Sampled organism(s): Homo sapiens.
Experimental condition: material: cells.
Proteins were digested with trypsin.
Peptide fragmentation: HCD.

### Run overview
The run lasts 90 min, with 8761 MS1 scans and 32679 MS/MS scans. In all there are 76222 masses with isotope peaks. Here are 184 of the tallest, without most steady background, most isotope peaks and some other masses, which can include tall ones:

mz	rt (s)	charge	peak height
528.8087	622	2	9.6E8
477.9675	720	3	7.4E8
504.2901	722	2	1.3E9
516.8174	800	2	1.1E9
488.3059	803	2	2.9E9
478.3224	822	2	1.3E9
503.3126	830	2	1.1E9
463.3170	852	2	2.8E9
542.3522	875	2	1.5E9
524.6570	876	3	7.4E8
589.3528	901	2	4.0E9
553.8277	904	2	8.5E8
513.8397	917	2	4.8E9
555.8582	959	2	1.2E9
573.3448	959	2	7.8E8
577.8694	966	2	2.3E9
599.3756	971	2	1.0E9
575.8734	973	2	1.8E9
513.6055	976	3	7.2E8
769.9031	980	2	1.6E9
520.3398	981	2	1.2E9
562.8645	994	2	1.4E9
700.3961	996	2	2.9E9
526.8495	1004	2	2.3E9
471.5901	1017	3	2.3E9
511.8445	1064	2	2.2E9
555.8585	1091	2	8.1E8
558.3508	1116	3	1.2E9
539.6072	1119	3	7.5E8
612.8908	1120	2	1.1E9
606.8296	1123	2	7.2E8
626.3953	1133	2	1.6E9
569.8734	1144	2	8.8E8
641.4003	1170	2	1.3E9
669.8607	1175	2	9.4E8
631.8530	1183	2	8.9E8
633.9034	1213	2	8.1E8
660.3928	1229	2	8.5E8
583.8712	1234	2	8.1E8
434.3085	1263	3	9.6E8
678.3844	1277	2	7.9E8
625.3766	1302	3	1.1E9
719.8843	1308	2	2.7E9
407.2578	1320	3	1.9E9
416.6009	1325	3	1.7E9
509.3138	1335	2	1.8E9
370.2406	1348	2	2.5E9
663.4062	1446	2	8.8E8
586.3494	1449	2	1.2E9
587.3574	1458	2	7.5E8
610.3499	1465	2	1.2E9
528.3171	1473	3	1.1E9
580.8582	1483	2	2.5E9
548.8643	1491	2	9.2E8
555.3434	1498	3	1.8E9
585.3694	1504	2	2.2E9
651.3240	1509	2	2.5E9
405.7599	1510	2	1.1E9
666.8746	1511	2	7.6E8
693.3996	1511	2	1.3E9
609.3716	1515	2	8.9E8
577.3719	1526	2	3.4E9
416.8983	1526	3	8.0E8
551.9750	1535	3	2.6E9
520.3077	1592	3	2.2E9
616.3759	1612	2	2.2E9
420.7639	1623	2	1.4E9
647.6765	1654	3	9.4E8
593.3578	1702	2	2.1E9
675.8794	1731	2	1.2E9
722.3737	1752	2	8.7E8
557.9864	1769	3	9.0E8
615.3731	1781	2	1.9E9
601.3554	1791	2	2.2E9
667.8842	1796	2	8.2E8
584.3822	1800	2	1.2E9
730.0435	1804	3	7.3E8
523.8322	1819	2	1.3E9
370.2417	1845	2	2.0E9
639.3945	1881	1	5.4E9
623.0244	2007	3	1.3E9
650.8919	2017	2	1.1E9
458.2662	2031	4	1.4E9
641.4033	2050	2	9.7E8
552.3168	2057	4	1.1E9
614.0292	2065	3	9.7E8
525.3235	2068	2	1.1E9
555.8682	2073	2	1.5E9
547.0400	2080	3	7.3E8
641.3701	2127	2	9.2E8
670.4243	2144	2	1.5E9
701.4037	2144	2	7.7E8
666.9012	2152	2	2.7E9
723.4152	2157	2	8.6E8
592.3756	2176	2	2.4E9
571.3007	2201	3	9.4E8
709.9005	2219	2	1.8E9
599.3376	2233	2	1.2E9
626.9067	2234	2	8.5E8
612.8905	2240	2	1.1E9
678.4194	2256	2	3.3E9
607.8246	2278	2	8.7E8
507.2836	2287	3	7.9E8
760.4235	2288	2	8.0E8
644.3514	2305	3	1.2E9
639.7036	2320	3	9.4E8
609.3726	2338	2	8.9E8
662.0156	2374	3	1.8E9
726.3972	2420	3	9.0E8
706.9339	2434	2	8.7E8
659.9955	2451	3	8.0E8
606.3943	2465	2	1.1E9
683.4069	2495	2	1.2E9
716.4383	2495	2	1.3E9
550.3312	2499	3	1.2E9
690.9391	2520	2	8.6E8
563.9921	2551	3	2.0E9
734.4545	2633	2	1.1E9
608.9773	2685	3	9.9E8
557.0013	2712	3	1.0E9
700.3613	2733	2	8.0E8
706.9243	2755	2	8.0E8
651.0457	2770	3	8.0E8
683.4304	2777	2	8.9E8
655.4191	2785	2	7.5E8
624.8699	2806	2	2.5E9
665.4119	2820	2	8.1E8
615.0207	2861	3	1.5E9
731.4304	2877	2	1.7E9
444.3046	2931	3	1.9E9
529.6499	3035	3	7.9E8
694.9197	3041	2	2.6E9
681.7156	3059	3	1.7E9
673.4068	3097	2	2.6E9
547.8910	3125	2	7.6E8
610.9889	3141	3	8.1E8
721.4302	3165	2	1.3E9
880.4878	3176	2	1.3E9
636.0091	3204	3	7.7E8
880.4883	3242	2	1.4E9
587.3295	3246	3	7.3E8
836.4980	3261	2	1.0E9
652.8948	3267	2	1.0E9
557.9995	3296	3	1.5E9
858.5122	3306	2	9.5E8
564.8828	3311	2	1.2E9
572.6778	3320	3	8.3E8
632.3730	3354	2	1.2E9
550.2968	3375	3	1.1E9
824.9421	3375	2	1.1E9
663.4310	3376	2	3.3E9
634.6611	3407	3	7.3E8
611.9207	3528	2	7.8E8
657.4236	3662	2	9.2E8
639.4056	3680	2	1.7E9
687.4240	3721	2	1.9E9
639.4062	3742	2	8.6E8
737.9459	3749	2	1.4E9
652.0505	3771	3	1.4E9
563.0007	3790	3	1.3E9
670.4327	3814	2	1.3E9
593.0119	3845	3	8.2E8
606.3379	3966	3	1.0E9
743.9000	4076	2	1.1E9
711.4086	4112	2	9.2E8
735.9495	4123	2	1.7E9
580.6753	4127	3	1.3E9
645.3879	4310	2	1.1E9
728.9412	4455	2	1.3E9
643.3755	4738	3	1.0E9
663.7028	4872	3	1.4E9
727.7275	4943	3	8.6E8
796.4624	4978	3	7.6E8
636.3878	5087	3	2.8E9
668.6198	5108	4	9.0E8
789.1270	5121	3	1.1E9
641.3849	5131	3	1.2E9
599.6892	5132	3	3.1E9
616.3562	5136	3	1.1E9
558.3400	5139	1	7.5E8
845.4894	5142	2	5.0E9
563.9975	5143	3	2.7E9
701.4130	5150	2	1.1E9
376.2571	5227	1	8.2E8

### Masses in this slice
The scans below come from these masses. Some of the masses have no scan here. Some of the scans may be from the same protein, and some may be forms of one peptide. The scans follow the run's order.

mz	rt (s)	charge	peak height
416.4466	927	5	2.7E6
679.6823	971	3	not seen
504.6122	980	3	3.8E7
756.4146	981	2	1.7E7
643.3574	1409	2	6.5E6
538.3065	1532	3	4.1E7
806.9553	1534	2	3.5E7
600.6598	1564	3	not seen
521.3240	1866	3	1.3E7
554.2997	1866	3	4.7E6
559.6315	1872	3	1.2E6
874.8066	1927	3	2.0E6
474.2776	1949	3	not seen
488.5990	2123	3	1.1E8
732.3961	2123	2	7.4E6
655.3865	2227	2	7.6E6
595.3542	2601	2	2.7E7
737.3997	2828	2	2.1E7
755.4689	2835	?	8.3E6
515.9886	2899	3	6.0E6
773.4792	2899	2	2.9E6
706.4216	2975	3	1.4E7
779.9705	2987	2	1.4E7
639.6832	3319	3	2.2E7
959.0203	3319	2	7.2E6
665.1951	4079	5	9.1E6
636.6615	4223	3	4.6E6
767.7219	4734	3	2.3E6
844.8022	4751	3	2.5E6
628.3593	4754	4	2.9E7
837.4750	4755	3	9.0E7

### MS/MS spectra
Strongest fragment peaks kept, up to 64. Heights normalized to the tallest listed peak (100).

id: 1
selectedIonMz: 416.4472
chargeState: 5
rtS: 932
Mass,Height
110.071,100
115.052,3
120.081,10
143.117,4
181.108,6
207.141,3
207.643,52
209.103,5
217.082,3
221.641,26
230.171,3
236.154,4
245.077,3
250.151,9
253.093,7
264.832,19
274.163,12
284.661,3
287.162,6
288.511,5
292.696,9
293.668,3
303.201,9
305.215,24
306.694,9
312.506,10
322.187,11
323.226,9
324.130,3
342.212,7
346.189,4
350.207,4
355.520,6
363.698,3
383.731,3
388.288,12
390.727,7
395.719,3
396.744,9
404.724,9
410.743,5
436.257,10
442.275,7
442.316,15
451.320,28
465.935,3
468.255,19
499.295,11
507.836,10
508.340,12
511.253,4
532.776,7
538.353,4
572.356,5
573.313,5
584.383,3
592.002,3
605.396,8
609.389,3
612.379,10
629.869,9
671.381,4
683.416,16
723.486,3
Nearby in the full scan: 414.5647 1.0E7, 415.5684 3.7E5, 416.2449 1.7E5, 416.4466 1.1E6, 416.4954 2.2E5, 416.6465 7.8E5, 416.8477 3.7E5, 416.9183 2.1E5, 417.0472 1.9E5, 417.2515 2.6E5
Candidate peptides: unassigned

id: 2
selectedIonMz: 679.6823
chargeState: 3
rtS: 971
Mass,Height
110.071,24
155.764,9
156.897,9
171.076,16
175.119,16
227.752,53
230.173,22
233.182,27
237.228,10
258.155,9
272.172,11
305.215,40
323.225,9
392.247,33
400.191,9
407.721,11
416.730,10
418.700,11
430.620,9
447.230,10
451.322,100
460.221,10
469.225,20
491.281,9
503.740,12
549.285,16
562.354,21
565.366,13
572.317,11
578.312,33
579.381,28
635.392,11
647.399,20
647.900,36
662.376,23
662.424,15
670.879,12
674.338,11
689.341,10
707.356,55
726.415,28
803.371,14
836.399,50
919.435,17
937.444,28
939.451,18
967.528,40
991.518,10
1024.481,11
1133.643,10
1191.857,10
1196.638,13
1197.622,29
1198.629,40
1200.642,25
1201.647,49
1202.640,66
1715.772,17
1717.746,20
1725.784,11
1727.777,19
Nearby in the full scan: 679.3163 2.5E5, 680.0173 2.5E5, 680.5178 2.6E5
Candidate peptides:
  [+304.2071]-DASEETSTSVM[+15.9949]QK[+304.2071]	very strong
Source protein: Nonsense-mediated mRNA decay factor SMG9 (SMG9, Q9H0W8)
Assignments:
  305.215 intact tag
  392.247 a1+
  451.322 y1+
  491.281 b2+
  562.354 y2-NH3+
  578.312 b3+
  579.381 y2+
  689.341 b4-H2O+
  707.356 b4+
  726.415 y3+
  836.399 b5+
  919.435 b6-H2O+
  937.444 b6+
  1024.481 b7+
  1201.647 y8+
  1202.640 y8+ isotope

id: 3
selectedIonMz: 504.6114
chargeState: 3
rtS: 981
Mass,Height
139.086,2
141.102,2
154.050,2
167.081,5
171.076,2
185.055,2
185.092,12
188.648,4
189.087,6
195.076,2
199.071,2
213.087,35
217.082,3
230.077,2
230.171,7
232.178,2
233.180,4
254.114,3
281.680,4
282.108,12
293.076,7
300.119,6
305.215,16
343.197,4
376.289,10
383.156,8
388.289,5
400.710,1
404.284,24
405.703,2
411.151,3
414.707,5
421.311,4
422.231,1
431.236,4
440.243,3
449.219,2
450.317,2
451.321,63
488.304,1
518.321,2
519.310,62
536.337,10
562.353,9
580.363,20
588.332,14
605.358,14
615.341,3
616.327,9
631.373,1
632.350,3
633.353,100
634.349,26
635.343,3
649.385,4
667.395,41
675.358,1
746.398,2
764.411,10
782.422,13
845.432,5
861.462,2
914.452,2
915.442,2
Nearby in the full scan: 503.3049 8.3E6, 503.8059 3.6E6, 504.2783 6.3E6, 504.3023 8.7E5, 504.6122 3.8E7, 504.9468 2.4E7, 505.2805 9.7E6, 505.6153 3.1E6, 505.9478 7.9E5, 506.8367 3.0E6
Candidate peptides:
  [+304.2071]-VDNPDSEK[+304.2071]	very strong
Source protein: Nucleoporin p54 (NUP54, Q7Z3B4)
Assignments:
  185.092 PD-CO internal
  189.087 SE-CO internal
  199.071 SE-H2O internal
  213.087 PD internal
  217.082 SE internal
  230.077 DN internal
  281.680 y2-H2O++
  282.108 PDS-H2O internal
  300.119 PDS internal
  305.215 intact tag
  376.289 a1+
  404.284 b1+
  431.236 y5-H2O++
  440.243 y5++
  451.321 y1+
  519.310 b2+
  562.353 y2-H2O+
  580.363 y2+
  605.358 a3+
  615.341 b3-H2O+
  616.327 b3-NH3+
  633.353 b3+
  649.385 y3-H2O+
  667.395 y3+
  764.411 y4-H2O+
  782.422 y4+
  845.432 b5+
  861.462 y5-H2O+
  914.452 b6-H2O+
  915.442 b6-NH3+

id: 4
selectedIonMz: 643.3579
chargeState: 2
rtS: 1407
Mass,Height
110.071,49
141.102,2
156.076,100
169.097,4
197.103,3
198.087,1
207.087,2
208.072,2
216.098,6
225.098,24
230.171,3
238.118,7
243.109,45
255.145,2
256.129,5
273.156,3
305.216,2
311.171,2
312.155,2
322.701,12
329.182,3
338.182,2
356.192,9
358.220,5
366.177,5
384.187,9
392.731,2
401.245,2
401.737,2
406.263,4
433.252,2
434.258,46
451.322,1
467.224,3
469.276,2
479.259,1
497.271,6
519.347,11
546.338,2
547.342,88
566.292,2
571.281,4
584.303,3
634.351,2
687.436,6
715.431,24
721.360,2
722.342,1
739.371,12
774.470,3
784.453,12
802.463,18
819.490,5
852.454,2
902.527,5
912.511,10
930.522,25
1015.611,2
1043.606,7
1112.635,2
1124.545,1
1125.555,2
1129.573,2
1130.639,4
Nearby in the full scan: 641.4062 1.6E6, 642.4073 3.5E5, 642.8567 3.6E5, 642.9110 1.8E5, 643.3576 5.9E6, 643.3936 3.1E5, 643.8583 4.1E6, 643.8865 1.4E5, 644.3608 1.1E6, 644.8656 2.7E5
Candidate peptides:
  [+304.2071]-EIPASQLSH	very strong
Source protein: SR-related and CTD-associated factor 8 (SCAF8, Q9UPN6)
Assignments:
  110.071 immonium H
  141.102 PA-CO internal
  156.076 y1+
  169.097 PA internal
  198.087 SQ-H2O internal
  216.098 SQ internal
  225.098 y2-H2O+
  238.118 PAS-H2O internal
  243.109 y2+
  256.129 PAS internal
  305.216 intact tag
  311.171 SQL-H2O internal
  329.182 SQL internal
  338.182 y3-H2O+
  356.192 y3+
  384.187 PASQ internal
  406.263 a1+
  434.258 b1+
  467.224 y4-NH3+
  497.271 PASQL internal
  519.347 a2+
  547.342 b2+
  571.281 y5+
  584.303 PASQLS internal
  634.351 p-H2O++
  687.436 a4+
  715.431 b4+
  721.360 y7-H2O+
  722.342 y7-NH3+
  739.371 y7+
  774.470 a5+
  784.453 b5-H2O+
  802.463 b5+
  852.454 y8+
  902.527 a6+
  912.511 b6-H2O+
  930.522 b6+
  1015.611 a7+
  1043.606 b7+
  1112.635 b8-H2O+
  1130.639 b8+

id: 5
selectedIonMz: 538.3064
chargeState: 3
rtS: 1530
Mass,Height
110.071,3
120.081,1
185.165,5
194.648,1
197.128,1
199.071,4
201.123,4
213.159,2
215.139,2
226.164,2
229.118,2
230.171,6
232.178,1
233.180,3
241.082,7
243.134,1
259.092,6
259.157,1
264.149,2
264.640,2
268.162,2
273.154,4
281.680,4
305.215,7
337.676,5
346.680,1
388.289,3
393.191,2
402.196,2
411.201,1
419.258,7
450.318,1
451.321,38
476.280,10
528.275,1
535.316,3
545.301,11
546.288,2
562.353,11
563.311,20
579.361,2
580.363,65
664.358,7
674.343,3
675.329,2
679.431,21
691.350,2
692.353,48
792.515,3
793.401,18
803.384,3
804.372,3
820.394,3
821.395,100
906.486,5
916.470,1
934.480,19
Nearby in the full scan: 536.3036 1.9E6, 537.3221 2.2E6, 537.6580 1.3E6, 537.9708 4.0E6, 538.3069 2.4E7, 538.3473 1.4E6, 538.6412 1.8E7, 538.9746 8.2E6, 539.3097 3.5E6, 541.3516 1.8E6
Candidate peptides:
  [+304.2071]-NGSEELVEK[+304.2071]	very strong
Source protein: Integrin-linked kinase-associated serine/threonine phosphatase 2C (ILKAP, Q9H0C8)
Assignments:
  185.165 LV-CO internal
  201.123 VE-CO internal
  213.159 LV internal
  215.139 EL-CO internal
  226.164 y1++
  229.118 VE internal
  241.082 EE-H2O internal
  243.134 EL internal
  259.092 EE internal
  281.680 y2-H2O++
  305.215 intact tag
  419.258 b1+
  451.321 y1+
  476.280 b2+
  535.316 a3+
  545.301 b3-H2O+
  546.288 b3-NH3+
  562.353 y2-H2O+
  563.311 b3+
  580.363 y2+
  664.358 a4+
  674.343 b4-H2O+
  675.329 b4-NH3+
  679.431 y3+
  692.353 b4+
  792.515 y4+
  793.401 a5+
  803.384 b5-H2O+
  804.372 b5-NH3+
  821.395 b5+
  906.486 a6+
  916.470 b6-H2O+
  934.480 b6+

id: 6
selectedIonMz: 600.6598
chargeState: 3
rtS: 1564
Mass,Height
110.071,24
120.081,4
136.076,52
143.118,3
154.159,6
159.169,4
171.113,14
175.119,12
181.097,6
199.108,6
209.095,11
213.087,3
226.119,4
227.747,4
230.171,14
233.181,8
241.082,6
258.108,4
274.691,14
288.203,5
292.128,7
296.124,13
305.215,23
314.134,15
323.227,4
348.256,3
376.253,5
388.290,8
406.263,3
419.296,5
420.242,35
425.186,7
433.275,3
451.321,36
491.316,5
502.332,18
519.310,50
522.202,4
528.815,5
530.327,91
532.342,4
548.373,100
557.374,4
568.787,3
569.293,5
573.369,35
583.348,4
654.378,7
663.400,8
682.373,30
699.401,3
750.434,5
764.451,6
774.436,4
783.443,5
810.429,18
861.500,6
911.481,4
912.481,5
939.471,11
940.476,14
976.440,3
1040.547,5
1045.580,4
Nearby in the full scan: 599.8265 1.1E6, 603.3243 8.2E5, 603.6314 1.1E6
Candidate peptides:
  [+304.2071]-DVYQEPTDPK[+304.2071]	very strong
Source protein: Furin (FURIN, P09958)
Assignments:
  136.076 immonium Y
  171.113 PT-CO internal
  181.097 PT-H2O internal
  199.108 PT internal
  213.087 DP internal
  258.108 QE internal
  274.691 y2++
  292.128 YQ internal
  296.124 PTD-H2O internal
  305.215 intact tag
  314.134 PTD internal
  420.242 b1+
  451.321 y1+
  491.316 a2+
  519.310 b2+
  548.373 y2+
  654.378 a3+
  663.400 y3+
  682.373 b3+
  764.451 y4+
  810.429 b4+
  861.500 y5+
  911.481 a5+
  939.471 b5+

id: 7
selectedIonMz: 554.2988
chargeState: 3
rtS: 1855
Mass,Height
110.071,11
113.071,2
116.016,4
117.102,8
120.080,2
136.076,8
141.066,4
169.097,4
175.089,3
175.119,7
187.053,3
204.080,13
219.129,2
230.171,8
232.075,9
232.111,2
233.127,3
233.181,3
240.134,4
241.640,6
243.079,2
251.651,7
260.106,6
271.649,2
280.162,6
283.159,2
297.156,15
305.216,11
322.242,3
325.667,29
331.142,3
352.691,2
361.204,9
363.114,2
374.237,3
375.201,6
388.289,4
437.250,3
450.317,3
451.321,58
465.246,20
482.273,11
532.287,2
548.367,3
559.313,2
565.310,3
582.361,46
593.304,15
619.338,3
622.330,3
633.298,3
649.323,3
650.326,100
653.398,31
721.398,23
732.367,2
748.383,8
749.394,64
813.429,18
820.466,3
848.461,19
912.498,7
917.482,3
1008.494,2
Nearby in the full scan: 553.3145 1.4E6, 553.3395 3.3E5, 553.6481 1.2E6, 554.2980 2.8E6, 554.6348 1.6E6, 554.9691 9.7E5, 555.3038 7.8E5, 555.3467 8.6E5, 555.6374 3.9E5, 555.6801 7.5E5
Candidate peptides:
  [+304.2071]-C[+57.0215]QGVVC[+57.0215]AMK[+304.2071]	very strong
Source protein: Cold shock domain-containing protein E1 (CSDE1, O75534)
Assignments:
  204.080 C[+57.0215]A-CO internal
  232.075 C[+57.0215]A internal
  232.111 VC[+57.0215]-CO internal
  260.106 VC[+57.0215] internal
  305.216 intact tag
  331.142 VC[+57.0215]A internal
  363.114 C[+57.0215]AM internal
  437.250 a1+
  451.321 y1+
  465.246 b1+
  565.310 a2+
  582.361 y2+
  593.304 b2+
  622.330 a3+
  633.298 b3-NH3+
  650.326 b3+
  653.398 y3+
  721.398 a4+
  732.367 b4-NH3+
  749.394 b4+
  813.429 y4+
  820.466 a5+
  848.461 b5+
  912.498 y5+
  1008.494 b6+

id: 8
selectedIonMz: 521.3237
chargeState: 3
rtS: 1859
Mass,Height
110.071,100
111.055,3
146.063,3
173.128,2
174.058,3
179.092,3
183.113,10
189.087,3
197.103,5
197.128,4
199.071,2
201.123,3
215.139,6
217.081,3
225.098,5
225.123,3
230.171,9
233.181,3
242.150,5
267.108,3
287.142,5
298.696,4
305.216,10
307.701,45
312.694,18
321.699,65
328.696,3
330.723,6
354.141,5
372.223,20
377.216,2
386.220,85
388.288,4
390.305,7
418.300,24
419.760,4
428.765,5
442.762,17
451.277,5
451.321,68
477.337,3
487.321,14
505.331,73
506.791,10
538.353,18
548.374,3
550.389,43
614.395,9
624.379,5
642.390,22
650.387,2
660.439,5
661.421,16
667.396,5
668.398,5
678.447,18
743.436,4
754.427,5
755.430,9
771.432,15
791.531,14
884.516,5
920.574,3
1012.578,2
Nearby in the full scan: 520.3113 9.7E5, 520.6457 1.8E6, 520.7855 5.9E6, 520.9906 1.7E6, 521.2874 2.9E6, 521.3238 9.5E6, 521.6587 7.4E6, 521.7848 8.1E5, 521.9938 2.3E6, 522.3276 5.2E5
Candidate peptides:
  [+304.2071]-ISHELQVK[+304.2071]	very strong
Source protein: Centromere protein F (CENPF, P49454)
Assignments:
  110.071 immonium H
  197.103 SH-CO internal
  225.098 SH internal
  242.150 LQ internal
  267.108 HE internal
  305.216 intact tag
  312.694 b3-H2O++
  321.699 b3++
  354.141 SHE internal
  377.216 b4-H2O++
  386.220 b4++
  390.305 a1+
  418.300 b1+
  442.762 b5++
  451.321 y1+
  477.337 a2+
  487.321 b2-H2O+
  505.331 b2+
  506.791 b6++
  550.389 y2+
  614.395 a3+
  624.379 b3-H2O+
  642.390 b3+
  660.439 y3-H2O+
  661.421 y3-NH3+
  678.447 y3+
  743.436 a4+
  771.432 b4+
  791.531 y4+
  884.516 b5+
  920.574 y5+
  1012.578 b6+

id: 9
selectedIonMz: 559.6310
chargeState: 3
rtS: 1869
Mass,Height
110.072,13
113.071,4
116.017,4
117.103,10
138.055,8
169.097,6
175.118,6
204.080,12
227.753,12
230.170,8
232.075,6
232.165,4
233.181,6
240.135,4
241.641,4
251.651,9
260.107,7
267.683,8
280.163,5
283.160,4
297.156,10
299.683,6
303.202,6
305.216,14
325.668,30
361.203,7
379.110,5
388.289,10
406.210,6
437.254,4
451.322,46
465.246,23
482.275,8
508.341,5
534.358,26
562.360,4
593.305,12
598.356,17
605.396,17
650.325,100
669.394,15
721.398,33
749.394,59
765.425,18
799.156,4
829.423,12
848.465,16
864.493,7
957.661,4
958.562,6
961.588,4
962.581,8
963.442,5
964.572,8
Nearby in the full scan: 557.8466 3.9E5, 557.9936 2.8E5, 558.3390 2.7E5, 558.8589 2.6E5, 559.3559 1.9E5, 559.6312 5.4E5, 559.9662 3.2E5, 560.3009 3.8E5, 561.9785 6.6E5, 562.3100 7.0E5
Compared with scan 7, the neutral mass is about 16.00 Da heavier. Recurring here: that scan's b1+, b2+, b3+, b4+, b5+ and y1+. Moved by the same mass: scan 7's y2+ to 598.356, y3+ to 669.394, y4+ to 829.423.
Candidate peptides:
  [+304.2071]-C[+57.0215]QGVVC[+57.0215]AM[+15.9949]K[+304.2071]	very strong
Source protein: Cold shock domain-containing protein E1 (CSDE1, O75534)
Assignments:
  204.080 C[+57.0215]A-CO internal
  232.075 C[+57.0215]A internal
  260.107 VC[+57.0215] internal
  267.683 y2-CH4SO++
  299.683 y2++
  305.216 intact tag
  379.110 C[+57.0215]AM[+15.9949] internal
  437.254 a1+
  451.322 y1+
  465.246 b1+
  534.358 y2-CH4SO+
  593.305 b2+
  598.356 y2+
  605.396 y3-CH4SO+
  650.325 b3+
  669.394 y3+
  721.398 a4+
  749.394 b4+
  765.425 y4-CH4SO+
  829.423 y4+
  848.465 b5+
  864.493 y5-CH4SO+

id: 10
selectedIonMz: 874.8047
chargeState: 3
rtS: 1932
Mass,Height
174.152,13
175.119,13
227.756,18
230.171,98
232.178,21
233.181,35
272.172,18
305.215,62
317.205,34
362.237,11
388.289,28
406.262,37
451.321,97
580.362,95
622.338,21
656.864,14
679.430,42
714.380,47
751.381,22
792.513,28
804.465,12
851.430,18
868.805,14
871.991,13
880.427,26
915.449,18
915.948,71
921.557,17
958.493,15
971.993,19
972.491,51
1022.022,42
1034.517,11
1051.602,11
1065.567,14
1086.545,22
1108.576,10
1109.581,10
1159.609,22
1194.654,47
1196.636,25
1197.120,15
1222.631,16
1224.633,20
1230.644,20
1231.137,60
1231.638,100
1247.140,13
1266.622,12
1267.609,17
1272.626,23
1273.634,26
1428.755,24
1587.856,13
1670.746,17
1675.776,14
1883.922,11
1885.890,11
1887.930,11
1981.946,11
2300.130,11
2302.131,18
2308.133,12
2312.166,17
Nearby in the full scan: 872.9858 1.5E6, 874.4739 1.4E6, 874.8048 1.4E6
Candidate peptides:
  [+304.2071]-TSEEEK[+304.2071]N[+0.9840]GSEELVEK[+304.2071] via the M+1 peak	strong
Source protein: Integrin-linked kinase-associated serine/threonine phosphatase 2C (ILKAP, Q9H0C8)
Assignments:
  305.215 intact tag
  406.262 b1+
  451.321 y1+
  580.362 y2+
  622.338 b3+
  656.864 b6++
  679.430 y3+
  714.380 b7++
  751.381 b4+
  792.513 y4+
  880.427 b5+
  915.449 b11++
  915.948 b11++ isotope
  921.557 y5+
  971.993 b12++
  972.491 b12++ isotope
  1108.576 y14++
  1194.654 y8+

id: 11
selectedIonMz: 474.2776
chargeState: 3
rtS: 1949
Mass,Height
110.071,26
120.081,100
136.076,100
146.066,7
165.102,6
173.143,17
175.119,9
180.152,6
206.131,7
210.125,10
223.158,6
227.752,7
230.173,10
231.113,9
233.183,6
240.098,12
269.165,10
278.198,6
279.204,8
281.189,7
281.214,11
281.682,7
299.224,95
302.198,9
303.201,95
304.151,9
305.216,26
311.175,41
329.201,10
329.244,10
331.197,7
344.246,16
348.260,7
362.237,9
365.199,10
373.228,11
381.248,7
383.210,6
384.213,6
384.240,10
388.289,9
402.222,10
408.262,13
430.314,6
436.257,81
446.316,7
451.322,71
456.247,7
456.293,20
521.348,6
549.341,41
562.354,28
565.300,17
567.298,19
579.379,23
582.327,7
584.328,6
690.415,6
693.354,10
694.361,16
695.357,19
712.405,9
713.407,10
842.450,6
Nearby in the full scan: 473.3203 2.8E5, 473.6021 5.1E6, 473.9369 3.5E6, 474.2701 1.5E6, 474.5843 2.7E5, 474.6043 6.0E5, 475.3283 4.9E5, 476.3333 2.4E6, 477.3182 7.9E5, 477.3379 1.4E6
Candidate peptides: none found

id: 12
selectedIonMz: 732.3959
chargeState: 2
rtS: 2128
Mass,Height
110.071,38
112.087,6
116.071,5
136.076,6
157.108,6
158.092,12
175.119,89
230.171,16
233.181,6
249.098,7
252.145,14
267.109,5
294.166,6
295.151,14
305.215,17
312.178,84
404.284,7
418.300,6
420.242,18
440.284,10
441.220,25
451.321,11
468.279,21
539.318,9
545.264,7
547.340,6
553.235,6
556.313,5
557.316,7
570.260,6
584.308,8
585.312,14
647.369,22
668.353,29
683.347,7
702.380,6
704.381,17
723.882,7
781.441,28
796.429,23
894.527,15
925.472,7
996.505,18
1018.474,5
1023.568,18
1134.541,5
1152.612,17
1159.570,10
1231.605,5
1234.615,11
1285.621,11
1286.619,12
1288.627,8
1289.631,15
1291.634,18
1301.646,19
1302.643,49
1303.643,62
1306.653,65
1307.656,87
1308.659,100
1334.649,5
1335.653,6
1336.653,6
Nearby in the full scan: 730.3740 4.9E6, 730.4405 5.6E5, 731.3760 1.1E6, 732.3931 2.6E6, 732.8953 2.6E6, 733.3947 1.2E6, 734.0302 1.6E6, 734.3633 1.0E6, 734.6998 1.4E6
Candidate peptides:
  [+304.2071]-YAELLEEHR	very strong
Source protein: Alpha-taxilin (TXLNA, P40222)
Assignments:
  110.071 immonium H
  112.087 immonium R-NH3
  136.076 immonium Y
  157.108 y1-H2O+
  158.092 y1-NH3+
  175.119 y1+
  249.098 EH-H2O internal
  267.109 EH internal
  294.166 y2-H2O+
  295.151 y2-NH3+
  305.215 intact tag
  312.178 y2+
  440.284 a1+
  441.220 y3+
  468.279 b1+
  539.318 b2+
  553.235 y4-NH3+
  570.260 y4+
  668.353 b3+
  683.347 y5+
  723.882 p-NH3++
  781.441 b4+
  796.429 y6+
  894.527 b5+
  925.472 y7+
  996.505 y8+
  1023.568 b6+
  1152.612 b7+

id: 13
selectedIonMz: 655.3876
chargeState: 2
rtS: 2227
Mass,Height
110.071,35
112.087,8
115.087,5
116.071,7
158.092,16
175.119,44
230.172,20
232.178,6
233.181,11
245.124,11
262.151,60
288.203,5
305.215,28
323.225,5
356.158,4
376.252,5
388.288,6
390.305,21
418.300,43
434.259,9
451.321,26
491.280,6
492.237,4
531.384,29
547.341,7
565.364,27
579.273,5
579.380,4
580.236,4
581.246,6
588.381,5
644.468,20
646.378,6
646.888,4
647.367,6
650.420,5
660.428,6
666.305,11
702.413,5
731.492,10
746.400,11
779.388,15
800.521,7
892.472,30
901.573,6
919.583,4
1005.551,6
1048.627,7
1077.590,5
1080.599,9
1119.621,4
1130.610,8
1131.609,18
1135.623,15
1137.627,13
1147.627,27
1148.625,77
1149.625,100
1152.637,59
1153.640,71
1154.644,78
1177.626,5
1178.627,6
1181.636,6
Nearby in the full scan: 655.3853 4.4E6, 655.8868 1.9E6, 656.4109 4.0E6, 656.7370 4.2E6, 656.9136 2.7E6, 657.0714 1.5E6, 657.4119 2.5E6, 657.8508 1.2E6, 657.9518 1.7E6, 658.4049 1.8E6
Candidate peptides:
  [+304.2071]-ILLSSTESR	very strong
Source protein: Protein phosphatase 1 regulatory subunit 21 (PPP1R21, Q6ZMI0)
Assignments:
  112.087 immonium R-NH3
  158.092 y1-NH3+
  175.119 y1+
  245.124 y2-NH3+
  262.151 y2+
  305.215 intact tag
  390.305 a1+
  418.300 b1+
  492.237 y4+
  531.384 b2+
  579.273 y5+
  644.468 b3+
  646.378 p-H2O++
  666.305 y6+
  731.492 b4+
  779.388 y7+
  800.521 b5-H2O+
  892.472 y8+
  901.573 b6-H2O+
  919.583 b6+
  1048.627 b7+

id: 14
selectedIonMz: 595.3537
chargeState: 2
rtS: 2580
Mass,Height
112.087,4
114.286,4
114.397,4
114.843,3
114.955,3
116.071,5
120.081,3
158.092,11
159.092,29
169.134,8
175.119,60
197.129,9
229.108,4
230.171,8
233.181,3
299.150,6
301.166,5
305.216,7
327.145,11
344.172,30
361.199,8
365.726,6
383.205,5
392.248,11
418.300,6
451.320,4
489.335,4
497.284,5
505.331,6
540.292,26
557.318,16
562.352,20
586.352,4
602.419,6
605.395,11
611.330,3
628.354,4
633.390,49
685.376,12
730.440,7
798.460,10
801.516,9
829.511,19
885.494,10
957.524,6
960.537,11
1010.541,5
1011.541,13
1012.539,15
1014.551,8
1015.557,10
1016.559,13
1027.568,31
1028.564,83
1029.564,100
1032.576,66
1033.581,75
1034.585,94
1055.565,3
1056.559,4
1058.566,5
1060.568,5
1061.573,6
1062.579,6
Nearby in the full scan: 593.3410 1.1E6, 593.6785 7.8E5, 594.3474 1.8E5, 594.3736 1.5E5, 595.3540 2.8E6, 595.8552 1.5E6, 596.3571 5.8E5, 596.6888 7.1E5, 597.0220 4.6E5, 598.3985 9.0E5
Candidate peptides:
  [+304.2071]-SLGAPVWR	very strong
Source protein: Rab11 family-interacting protein 1 (RAB11FIP1, Q6WKZ4)
Assignments:
  112.087 immonium R-NH3
  158.092 y1-NH3+
  159.092 immonium W
  175.119 y1+
  305.216 intact tag
  344.172 y2-NH3+
  361.199 y2+
  383.205 PVW internal
  392.248 b1+
  505.331 b2+
  540.292 y4-NH3+
  557.318 y4+
  562.352 b3+
  586.352 p-H2O++
  605.395 a4+
  611.330 y5-NH3+
  628.354 y5+
  633.390 b4+
  685.376 y6+
  730.440 b5+
  798.460 y7+
  801.516 a6+
  829.511 b6+

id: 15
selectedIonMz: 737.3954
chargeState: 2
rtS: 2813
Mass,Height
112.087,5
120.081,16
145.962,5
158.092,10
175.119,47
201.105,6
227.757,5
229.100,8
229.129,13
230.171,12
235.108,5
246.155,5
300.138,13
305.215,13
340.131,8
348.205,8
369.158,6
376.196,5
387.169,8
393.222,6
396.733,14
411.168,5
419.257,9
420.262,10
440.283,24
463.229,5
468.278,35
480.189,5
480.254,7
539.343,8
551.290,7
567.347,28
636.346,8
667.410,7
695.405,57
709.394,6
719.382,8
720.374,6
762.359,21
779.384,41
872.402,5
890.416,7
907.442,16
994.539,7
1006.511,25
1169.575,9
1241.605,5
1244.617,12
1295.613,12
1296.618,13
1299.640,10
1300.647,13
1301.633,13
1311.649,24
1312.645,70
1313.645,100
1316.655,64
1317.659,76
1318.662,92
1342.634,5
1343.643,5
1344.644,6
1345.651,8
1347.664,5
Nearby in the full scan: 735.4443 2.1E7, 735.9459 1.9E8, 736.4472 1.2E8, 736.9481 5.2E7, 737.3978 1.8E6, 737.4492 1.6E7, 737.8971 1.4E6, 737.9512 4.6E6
Candidate peptides:
  [+304.2071]-YVQPMASFAR	very strong
Source protein: Transcription elongation factor SPT6 (SUPT6H, Q7KZ85)
Assignments:
  112.087 immonium R-NH3
  120.081 immonium F
  158.092 y1-NH3+
  175.119 y1+
  229.129 y2-NH3+
  246.155 y2+
  300.138 PMA internal
  305.215 intact tag
  376.196 y3-NH3+
  387.169 PMAS internal
  393.222 y3+
  440.283 a1+
  463.229 y4-NH3+
  468.278 b1+
  480.254 y4+
  539.343 a2+
  551.290 y5+
  567.347 b2+
  667.410 a3+
  695.405 b3+
  762.359 y7-NH3+
  779.384 y7+
  890.416 y8-NH3+
  907.442 y8+
  994.539 b6+
  1006.511 y9+

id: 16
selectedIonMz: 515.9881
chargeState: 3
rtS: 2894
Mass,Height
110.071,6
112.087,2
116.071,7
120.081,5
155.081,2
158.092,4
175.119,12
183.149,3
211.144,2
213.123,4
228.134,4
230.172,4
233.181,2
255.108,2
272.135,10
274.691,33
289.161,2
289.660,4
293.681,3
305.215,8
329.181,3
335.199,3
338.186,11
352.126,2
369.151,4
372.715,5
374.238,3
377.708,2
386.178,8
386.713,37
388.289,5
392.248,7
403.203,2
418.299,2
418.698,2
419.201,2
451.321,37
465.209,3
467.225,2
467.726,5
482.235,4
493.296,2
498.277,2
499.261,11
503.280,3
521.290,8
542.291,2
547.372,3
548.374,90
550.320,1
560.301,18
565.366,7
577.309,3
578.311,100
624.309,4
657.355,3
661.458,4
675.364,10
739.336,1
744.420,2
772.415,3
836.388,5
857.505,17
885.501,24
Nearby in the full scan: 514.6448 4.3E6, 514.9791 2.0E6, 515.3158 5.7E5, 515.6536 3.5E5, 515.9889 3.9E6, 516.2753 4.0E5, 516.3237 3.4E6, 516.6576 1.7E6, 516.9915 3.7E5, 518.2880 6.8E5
Candidate peptides:
  [+304.2071]-SEGPPLLPK[+304.2071]	very strong
Source protein: Rab11 family-interacting protein 1 (RAB11FIP1, Q6WKZ4)
Assignments:
  155.081 GP internal
  183.149 PL-CO internal
  211.144 PL internal
  274.691 y2++
  305.215 intact tag
  392.248 b1+
  451.321 y1+
  493.296 a2+
  503.280 b2-H2O+
  521.290 b2+
  548.374 y2+
  550.320 a3+
  560.301 b3-H2O+
  578.311 b3+
  657.355 b4-H2O+
  661.458 y3+
  675.364 b4+
  744.420 a5+
  772.415 b5+
  857.505 a6+
  885.501 b6+

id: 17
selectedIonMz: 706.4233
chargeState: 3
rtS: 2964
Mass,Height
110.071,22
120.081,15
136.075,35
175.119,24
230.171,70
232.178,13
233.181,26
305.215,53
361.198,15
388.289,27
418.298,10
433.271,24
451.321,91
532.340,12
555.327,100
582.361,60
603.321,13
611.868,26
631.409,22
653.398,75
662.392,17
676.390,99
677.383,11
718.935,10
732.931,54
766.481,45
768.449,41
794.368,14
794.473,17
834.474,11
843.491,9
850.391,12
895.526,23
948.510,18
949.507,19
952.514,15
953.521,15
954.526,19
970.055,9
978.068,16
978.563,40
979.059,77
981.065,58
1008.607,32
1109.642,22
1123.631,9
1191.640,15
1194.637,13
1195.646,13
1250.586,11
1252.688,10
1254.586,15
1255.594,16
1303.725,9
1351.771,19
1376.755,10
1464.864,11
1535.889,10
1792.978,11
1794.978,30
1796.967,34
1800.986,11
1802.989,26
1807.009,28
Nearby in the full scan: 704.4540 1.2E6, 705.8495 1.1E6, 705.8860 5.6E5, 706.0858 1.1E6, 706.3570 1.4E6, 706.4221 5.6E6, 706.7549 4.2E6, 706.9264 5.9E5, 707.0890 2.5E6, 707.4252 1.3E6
Candidate peptides:
  [+304.2071]-QK[+304.2071]EDLELAMK[+304.2071]	very strong
Source protein: Serine/threonine-protein kinase 10 (STK10, O94804)
Assignments:
  305.215 intact tag
  433.271 b1+
  451.321 y1+
  555.327 b4++
  582.361 y2+
  611.868 b5++
  653.398 y3+
  676.390 b6++
  677.383 K[+304.2071]ED internal
  732.931 b7++
  766.481 y4+
  768.449 b8++
  834.474 y9-NH3++
  895.526 y5+
  1008.607 y6+
  1109.642 b4+
  1123.631 y7+
  1252.688 y8+
  1351.771 b6+
  1464.864 b7+
  1535.889 b8+

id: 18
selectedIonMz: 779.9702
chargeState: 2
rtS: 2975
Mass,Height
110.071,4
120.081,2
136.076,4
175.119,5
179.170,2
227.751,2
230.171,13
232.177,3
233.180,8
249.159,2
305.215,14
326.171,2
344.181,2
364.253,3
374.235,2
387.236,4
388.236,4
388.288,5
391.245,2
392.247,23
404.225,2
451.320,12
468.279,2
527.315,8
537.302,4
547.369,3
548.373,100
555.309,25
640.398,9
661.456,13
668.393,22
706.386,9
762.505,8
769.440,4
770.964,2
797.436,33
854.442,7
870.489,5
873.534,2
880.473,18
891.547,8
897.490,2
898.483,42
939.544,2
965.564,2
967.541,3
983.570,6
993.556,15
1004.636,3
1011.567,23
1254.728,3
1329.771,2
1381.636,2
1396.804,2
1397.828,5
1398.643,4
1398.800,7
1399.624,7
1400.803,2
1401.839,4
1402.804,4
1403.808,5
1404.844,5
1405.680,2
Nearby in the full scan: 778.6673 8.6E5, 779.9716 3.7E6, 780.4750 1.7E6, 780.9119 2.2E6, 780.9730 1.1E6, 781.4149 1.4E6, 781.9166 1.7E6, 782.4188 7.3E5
Candidate peptides:
  [+304.2071]-SYIETLPK[+304.2071]	very strong
Source protein: Nucleosome assembly protein 1-like 4 (NAP1L4, Q99733)
Assignments:
  136.076 immonium Y
  305.215 intact tag
  326.171 IET-H2O internal
  344.181 IET internal
  364.253 a1+
  392.247 b1+
  451.320 y1+
  527.315 a2+
  537.302 b2-H2O+
  548.373 y2+
  555.309 b2+
  640.398 a3+
  661.456 y3+
  668.393 b3+
  762.505 y4+
  769.440 a4+
  770.964 p-H2O++
  797.436 b4+
  870.489 a5+
  873.534 y5-H2O+
  880.473 b5-H2O+
  891.547 y5+
  898.483 b5+
  983.570 a6+
  993.556 b6-H2O+
  1004.636 y6+
  1011.567 b6+

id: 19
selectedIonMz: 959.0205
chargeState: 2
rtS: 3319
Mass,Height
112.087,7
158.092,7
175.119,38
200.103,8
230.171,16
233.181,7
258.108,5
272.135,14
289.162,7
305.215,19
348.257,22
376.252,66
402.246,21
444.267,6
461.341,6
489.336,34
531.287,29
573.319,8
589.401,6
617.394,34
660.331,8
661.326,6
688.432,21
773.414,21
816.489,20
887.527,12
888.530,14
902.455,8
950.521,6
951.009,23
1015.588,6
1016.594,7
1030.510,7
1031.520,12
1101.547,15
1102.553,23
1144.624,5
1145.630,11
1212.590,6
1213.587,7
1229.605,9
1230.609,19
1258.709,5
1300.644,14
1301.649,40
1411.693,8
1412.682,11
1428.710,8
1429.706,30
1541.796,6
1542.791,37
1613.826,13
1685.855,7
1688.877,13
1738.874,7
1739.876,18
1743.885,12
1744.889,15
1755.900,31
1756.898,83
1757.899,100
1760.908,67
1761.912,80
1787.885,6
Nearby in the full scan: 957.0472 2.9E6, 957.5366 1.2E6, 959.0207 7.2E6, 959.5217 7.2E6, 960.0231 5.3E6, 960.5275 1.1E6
Candidate peptides:
  [+304.2071]-ALQAQAQELEELNR	very strong
Source protein: Ras association domain-containing protein 7 (RASSF7, Q02833)
Assignments:
  112.087 immonium R-NH3
  158.092 y1-NH3+
  175.119 y1+
  272.135 y2-NH3+
  289.162 y2+
  305.215 intact tag
  348.257 a1+
  376.252 b1+
  402.246 y3+
  461.341 a2+
  489.336 b2+
  531.287 y4+
  589.401 a3+
  617.394 b3+
  660.331 y5+
  688.432 b4+
  773.414 y6+
  816.489 b5+
  887.527 b6+
  902.455 y7+
  1015.588 b7+
  1016.594 b7+ isotope
  1030.510 y8+
  1101.547 y9+
  1144.624 b8+
  1212.590 y10-NH3+
  1213.587 y10-NH3+ isotope
  1229.605 y10+
  1300.644 y11+
  1411.693 y12-NH3+
  1428.710 y12+
  1541.796 y13+

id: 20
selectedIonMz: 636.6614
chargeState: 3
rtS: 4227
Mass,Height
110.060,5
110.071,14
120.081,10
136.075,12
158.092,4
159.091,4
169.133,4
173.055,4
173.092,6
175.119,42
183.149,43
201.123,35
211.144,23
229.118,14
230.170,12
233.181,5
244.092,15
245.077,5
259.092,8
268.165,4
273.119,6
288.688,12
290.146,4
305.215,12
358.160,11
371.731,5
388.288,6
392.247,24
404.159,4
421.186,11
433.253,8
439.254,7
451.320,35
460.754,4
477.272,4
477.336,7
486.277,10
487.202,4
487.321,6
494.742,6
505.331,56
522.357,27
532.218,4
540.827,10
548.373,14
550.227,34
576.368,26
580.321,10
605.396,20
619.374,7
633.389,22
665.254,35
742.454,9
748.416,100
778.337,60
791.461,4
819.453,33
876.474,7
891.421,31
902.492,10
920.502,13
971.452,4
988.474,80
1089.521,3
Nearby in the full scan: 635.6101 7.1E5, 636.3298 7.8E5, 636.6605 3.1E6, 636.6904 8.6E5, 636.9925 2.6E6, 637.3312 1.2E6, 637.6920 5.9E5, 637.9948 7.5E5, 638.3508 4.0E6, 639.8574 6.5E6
Candidate peptides:
  [+304.2071]-SIAGDATPLLDEMDR	very strong
Source protein: Transcription elongation factor SPT6 (SUPT6H, Q7KZ85)
Assignments:
  158.092 y1-NH3+
  173.055 GD internal
  173.092 AT internal
  175.119 y1+
  183.149 PL-CO internal
  201.123 LD-CO internal
  211.144 PL internal
  229.118 LD internal
  244.092 AGD internal
  245.077 DE internal
  273.119 y2-NH3+
  290.146 y2+
  305.215 intact tag
  358.160 LDE internal
  392.247 b1+
  404.159 y3-NH3+
  421.186 y3+
  439.254 PLLD internal
  477.336 a2+
  487.321 b2-H2O+
  494.742 y8++
  505.331 b2+
  532.218 y4-H2O+
  548.373 a3+
  550.227 y4+
  576.368 b3+
  605.396 a4+
  633.389 b4+
  665.254 y5+
  748.416 b5+
  778.337 y6+
  791.461 a6+
  819.453 b6+
  891.421 y7+
  902.492 b7-H2O+
  920.502 b7+
  971.452 y8-NH3+
  988.474 y8+
  1089.521 y9+

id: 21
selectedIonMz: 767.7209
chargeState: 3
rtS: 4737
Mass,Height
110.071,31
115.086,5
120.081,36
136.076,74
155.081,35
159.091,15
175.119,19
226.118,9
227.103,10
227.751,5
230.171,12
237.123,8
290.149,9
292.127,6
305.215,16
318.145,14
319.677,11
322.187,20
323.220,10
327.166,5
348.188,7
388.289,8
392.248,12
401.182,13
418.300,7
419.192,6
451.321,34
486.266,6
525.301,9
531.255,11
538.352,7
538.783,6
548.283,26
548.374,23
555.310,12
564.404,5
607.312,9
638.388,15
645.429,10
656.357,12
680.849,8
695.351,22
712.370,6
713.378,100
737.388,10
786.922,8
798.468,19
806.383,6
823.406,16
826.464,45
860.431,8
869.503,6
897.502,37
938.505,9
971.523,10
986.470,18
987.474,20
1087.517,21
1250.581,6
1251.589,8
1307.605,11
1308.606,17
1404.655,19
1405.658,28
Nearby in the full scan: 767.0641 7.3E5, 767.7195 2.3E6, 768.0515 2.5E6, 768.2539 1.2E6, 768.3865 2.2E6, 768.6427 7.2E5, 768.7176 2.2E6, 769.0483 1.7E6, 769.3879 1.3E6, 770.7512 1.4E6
Candidate peptides:
  [+304.2071]-SYTGLAPGYTYQFPEFR	very strong
Source protein: RNA-binding protein Musashi homolog 1 (MSI1, O43347)
Assignments:
  120.081 immonium F
  136.076 immonium Y
  155.081 PG internal
  175.119 y1+
  226.118 y3++
  227.103 PE internal
  292.127 YQ internal
  305.215 intact tag
  318.145 PGY internal
  322.187 y2+
  392.248 b1+
  419.192 PGYT internal
  531.255 y4-NH3+
  548.283 y4+
  555.310 b2+
  656.357 b3+
  695.351 y5+
  713.378 b4+
  798.468 a5+
  806.383 y6-NH3+
  823.406 y6+
  826.464 b5+
  869.503 a6+
  897.502 b6+
  986.470 y7+
  987.474 y7+ isotope
  1087.517 y8+
  1250.581 y9+
  1251.589 y9+ isotope
  1307.605 y10+
  1308.606 y10+ isotope
  1404.655 y11+
  1405.658 y11+ isotope

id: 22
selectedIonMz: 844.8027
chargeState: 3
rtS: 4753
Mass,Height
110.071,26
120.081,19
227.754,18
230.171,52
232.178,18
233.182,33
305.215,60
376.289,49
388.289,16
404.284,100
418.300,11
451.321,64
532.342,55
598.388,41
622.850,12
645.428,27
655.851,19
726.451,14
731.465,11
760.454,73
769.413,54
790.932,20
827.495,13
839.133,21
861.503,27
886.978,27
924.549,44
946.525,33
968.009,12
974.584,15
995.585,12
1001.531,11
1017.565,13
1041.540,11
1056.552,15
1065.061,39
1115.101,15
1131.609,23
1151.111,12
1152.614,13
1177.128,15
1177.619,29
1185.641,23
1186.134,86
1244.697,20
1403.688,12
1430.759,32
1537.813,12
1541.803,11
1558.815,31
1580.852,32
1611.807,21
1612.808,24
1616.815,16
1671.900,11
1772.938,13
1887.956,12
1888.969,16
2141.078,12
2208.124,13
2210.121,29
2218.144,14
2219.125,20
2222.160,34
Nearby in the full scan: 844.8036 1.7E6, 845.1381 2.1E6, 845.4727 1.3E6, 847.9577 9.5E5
Candidate peptides: no reliable match

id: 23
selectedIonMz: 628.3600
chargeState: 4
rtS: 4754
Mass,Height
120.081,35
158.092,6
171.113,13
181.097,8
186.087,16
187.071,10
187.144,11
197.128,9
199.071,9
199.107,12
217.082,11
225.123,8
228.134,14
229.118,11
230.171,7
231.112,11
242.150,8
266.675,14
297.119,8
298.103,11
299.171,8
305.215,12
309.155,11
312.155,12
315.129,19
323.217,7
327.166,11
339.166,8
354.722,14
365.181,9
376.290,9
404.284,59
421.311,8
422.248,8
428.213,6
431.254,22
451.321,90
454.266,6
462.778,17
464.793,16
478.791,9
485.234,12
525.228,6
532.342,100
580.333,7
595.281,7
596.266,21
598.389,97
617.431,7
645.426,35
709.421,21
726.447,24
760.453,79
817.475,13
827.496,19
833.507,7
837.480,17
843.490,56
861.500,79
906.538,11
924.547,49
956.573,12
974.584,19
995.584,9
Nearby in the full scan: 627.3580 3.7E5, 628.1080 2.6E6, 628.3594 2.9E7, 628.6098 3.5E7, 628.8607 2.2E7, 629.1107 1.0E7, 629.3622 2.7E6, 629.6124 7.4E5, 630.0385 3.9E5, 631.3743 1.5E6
Candidate peptides:
  [+304.2071]-VQLDTIQGELNAPTQFK[+304.2071]	very strong
Source protein: Nucleoporin p54 (NUP54, Q7Z3B4)
Assignments:
  120.081 immonium F
  158.092 QG-CO internal
  171.113 PT-CO internal
  181.097 PT-H2O internal
  186.087 QG internal
  187.071 GE internal
  199.071 DT-H2O internal
  199.107 PT internal
  217.082 DT internal
  228.134 LN internal
  229.118 LD internal
  242.150 QL internal
  297.119 QGE-H2O internal
  299.171 IQG internal
  305.215 intact tag
  309.155 PTQ-H2O internal
  315.129 QGE internal
  327.166 PTQ internal
  376.290 a1+
  404.284 b1+
  428.213 IQGE internal
  451.321 y1+
  454.266 y5-NH3++
  462.778 y5++
  532.342 b2+
  598.389 y2+
  617.431 a3+
  645.426 b3+
  709.421 y3-NH3+
  726.447 y3+
  760.453 b4+
  827.496 y4+
  833.507 a5+
  837.480 p+++
  843.490 b5-H2O+
  861.500 b5+
  906.538 y5-H2O+
  924.547 y5+
  956.573 b6-H2O+
  974.584 b6+
  995.584 y6+

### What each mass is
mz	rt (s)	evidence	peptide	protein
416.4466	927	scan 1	unknown	-
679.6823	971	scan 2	[+304.2071]-DASEETSTSVM[+15.9949]QK[+304.2071]	SMG9
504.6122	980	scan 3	[+304.2071]-VDNPDSEK[+304.2071]	NUP54
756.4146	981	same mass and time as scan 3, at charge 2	[+304.2071]-VDNPDSEK[+304.2071]	NUP54
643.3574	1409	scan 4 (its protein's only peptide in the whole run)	[+304.2071]-EIPASQLSH	SCAF8 (rests on one peptide)
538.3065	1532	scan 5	[+304.2071]-NGSEELVEK[+304.2071]	ILKAP
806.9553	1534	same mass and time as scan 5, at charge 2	[+304.2071]-NGSEELVEK[+304.2071]	ILKAP
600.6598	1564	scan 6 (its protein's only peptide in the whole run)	[+304.2071]-DVYQEPTDPK[+304.2071]	FURIN (rests on one peptide)
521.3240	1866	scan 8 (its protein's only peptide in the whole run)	[+304.2071]-ISHELQVK[+304.2071]	CENPF (rests on one peptide)
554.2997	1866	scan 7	[+304.2071]-C[+57.0215]QGVVC[+57.0215]AMK[+304.2071]	CSDE1
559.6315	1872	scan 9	[+304.2071]-C[+57.0215]QGVVC[+57.0215]AM[+15.9949]K[+304.2071]	CSDE1
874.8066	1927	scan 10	[+304.2071]-TSEEEK[+304.2071]N[+0.9840]GSEELVEK[+304.2071] via the M+1 peak	ILKAP
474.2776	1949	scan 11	unknown	-
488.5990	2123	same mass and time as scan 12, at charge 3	[+304.2071]-YAELLEEHR	TXLNA
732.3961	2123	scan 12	[+304.2071]-YAELLEEHR	TXLNA
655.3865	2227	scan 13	[+304.2071]-ILLSSTESR	PPP1R21
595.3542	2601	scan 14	[+304.2071]-SLGAPVWR	RAB11FIP1
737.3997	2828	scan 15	[+304.2071]-YVQPMASFAR	SUPT6H
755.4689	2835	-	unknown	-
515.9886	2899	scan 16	[+304.2071]-SEGPPLLPK[+304.2071]	RAB11FIP1
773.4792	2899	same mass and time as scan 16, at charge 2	[+304.2071]-SEGPPLLPK[+304.2071]	RAB11FIP1
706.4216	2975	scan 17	[+304.2071]-QK[+304.2071]EDLELAMK[+304.2071]	STK10
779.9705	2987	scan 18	[+304.2071]-SYIETLPK[+304.2071]	NAP1L4
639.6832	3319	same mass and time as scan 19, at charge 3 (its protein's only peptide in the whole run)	[+304.2071]-ALQAQAQELEELNR	RASSF7 (rests on one peptide)
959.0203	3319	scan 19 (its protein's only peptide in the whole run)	[+304.2071]-ALQAQAQELEELNR	RASSF7 (rests on one peptide)
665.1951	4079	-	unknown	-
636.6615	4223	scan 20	[+304.2071]-SIAGDATPLLDEMDR	SUPT6H
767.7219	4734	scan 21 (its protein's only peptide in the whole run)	[+304.2071]-SYTGLAPGYTYQFPEFR	MSI1 (rests on one peptide)
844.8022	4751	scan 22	unknown	-
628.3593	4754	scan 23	[+304.2071]-VQLDTIQGELNAPTQFK[+304.2071]	NUP54
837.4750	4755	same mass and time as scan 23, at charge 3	[+304.2071]-VQLDTIQGELNAPTQFK[+304.2071]	NUP54

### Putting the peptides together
- Scans 3 and 23: 2 peptides of Nucleoporin p54 (NUP54, Q7Z3B4). These scans cover residues 314-321 and 412-428 of its 507 residues.
- Scans 5 and 10: 2 peptides of Integrin-linked kinase-associated serine/threonine phosphatase 2C (ILKAP, Q9H0C8). These scans cover residues 81-95 of its 392 residues.
- Scans 14 and 16: 2 peptides of Rab11 family-interacting protein 1 (RAB11FIP1, Q6WKZ4). These scans cover residues 60-67 and 625-633 of its 1283 residues.
- Scans 15 and 20: 2 peptides of Transcription elongation factor SPT6 (SUPT6H, Q7KZ85). These scans cover residues 1415-1424 and 1712-1726 of its 1726 residues.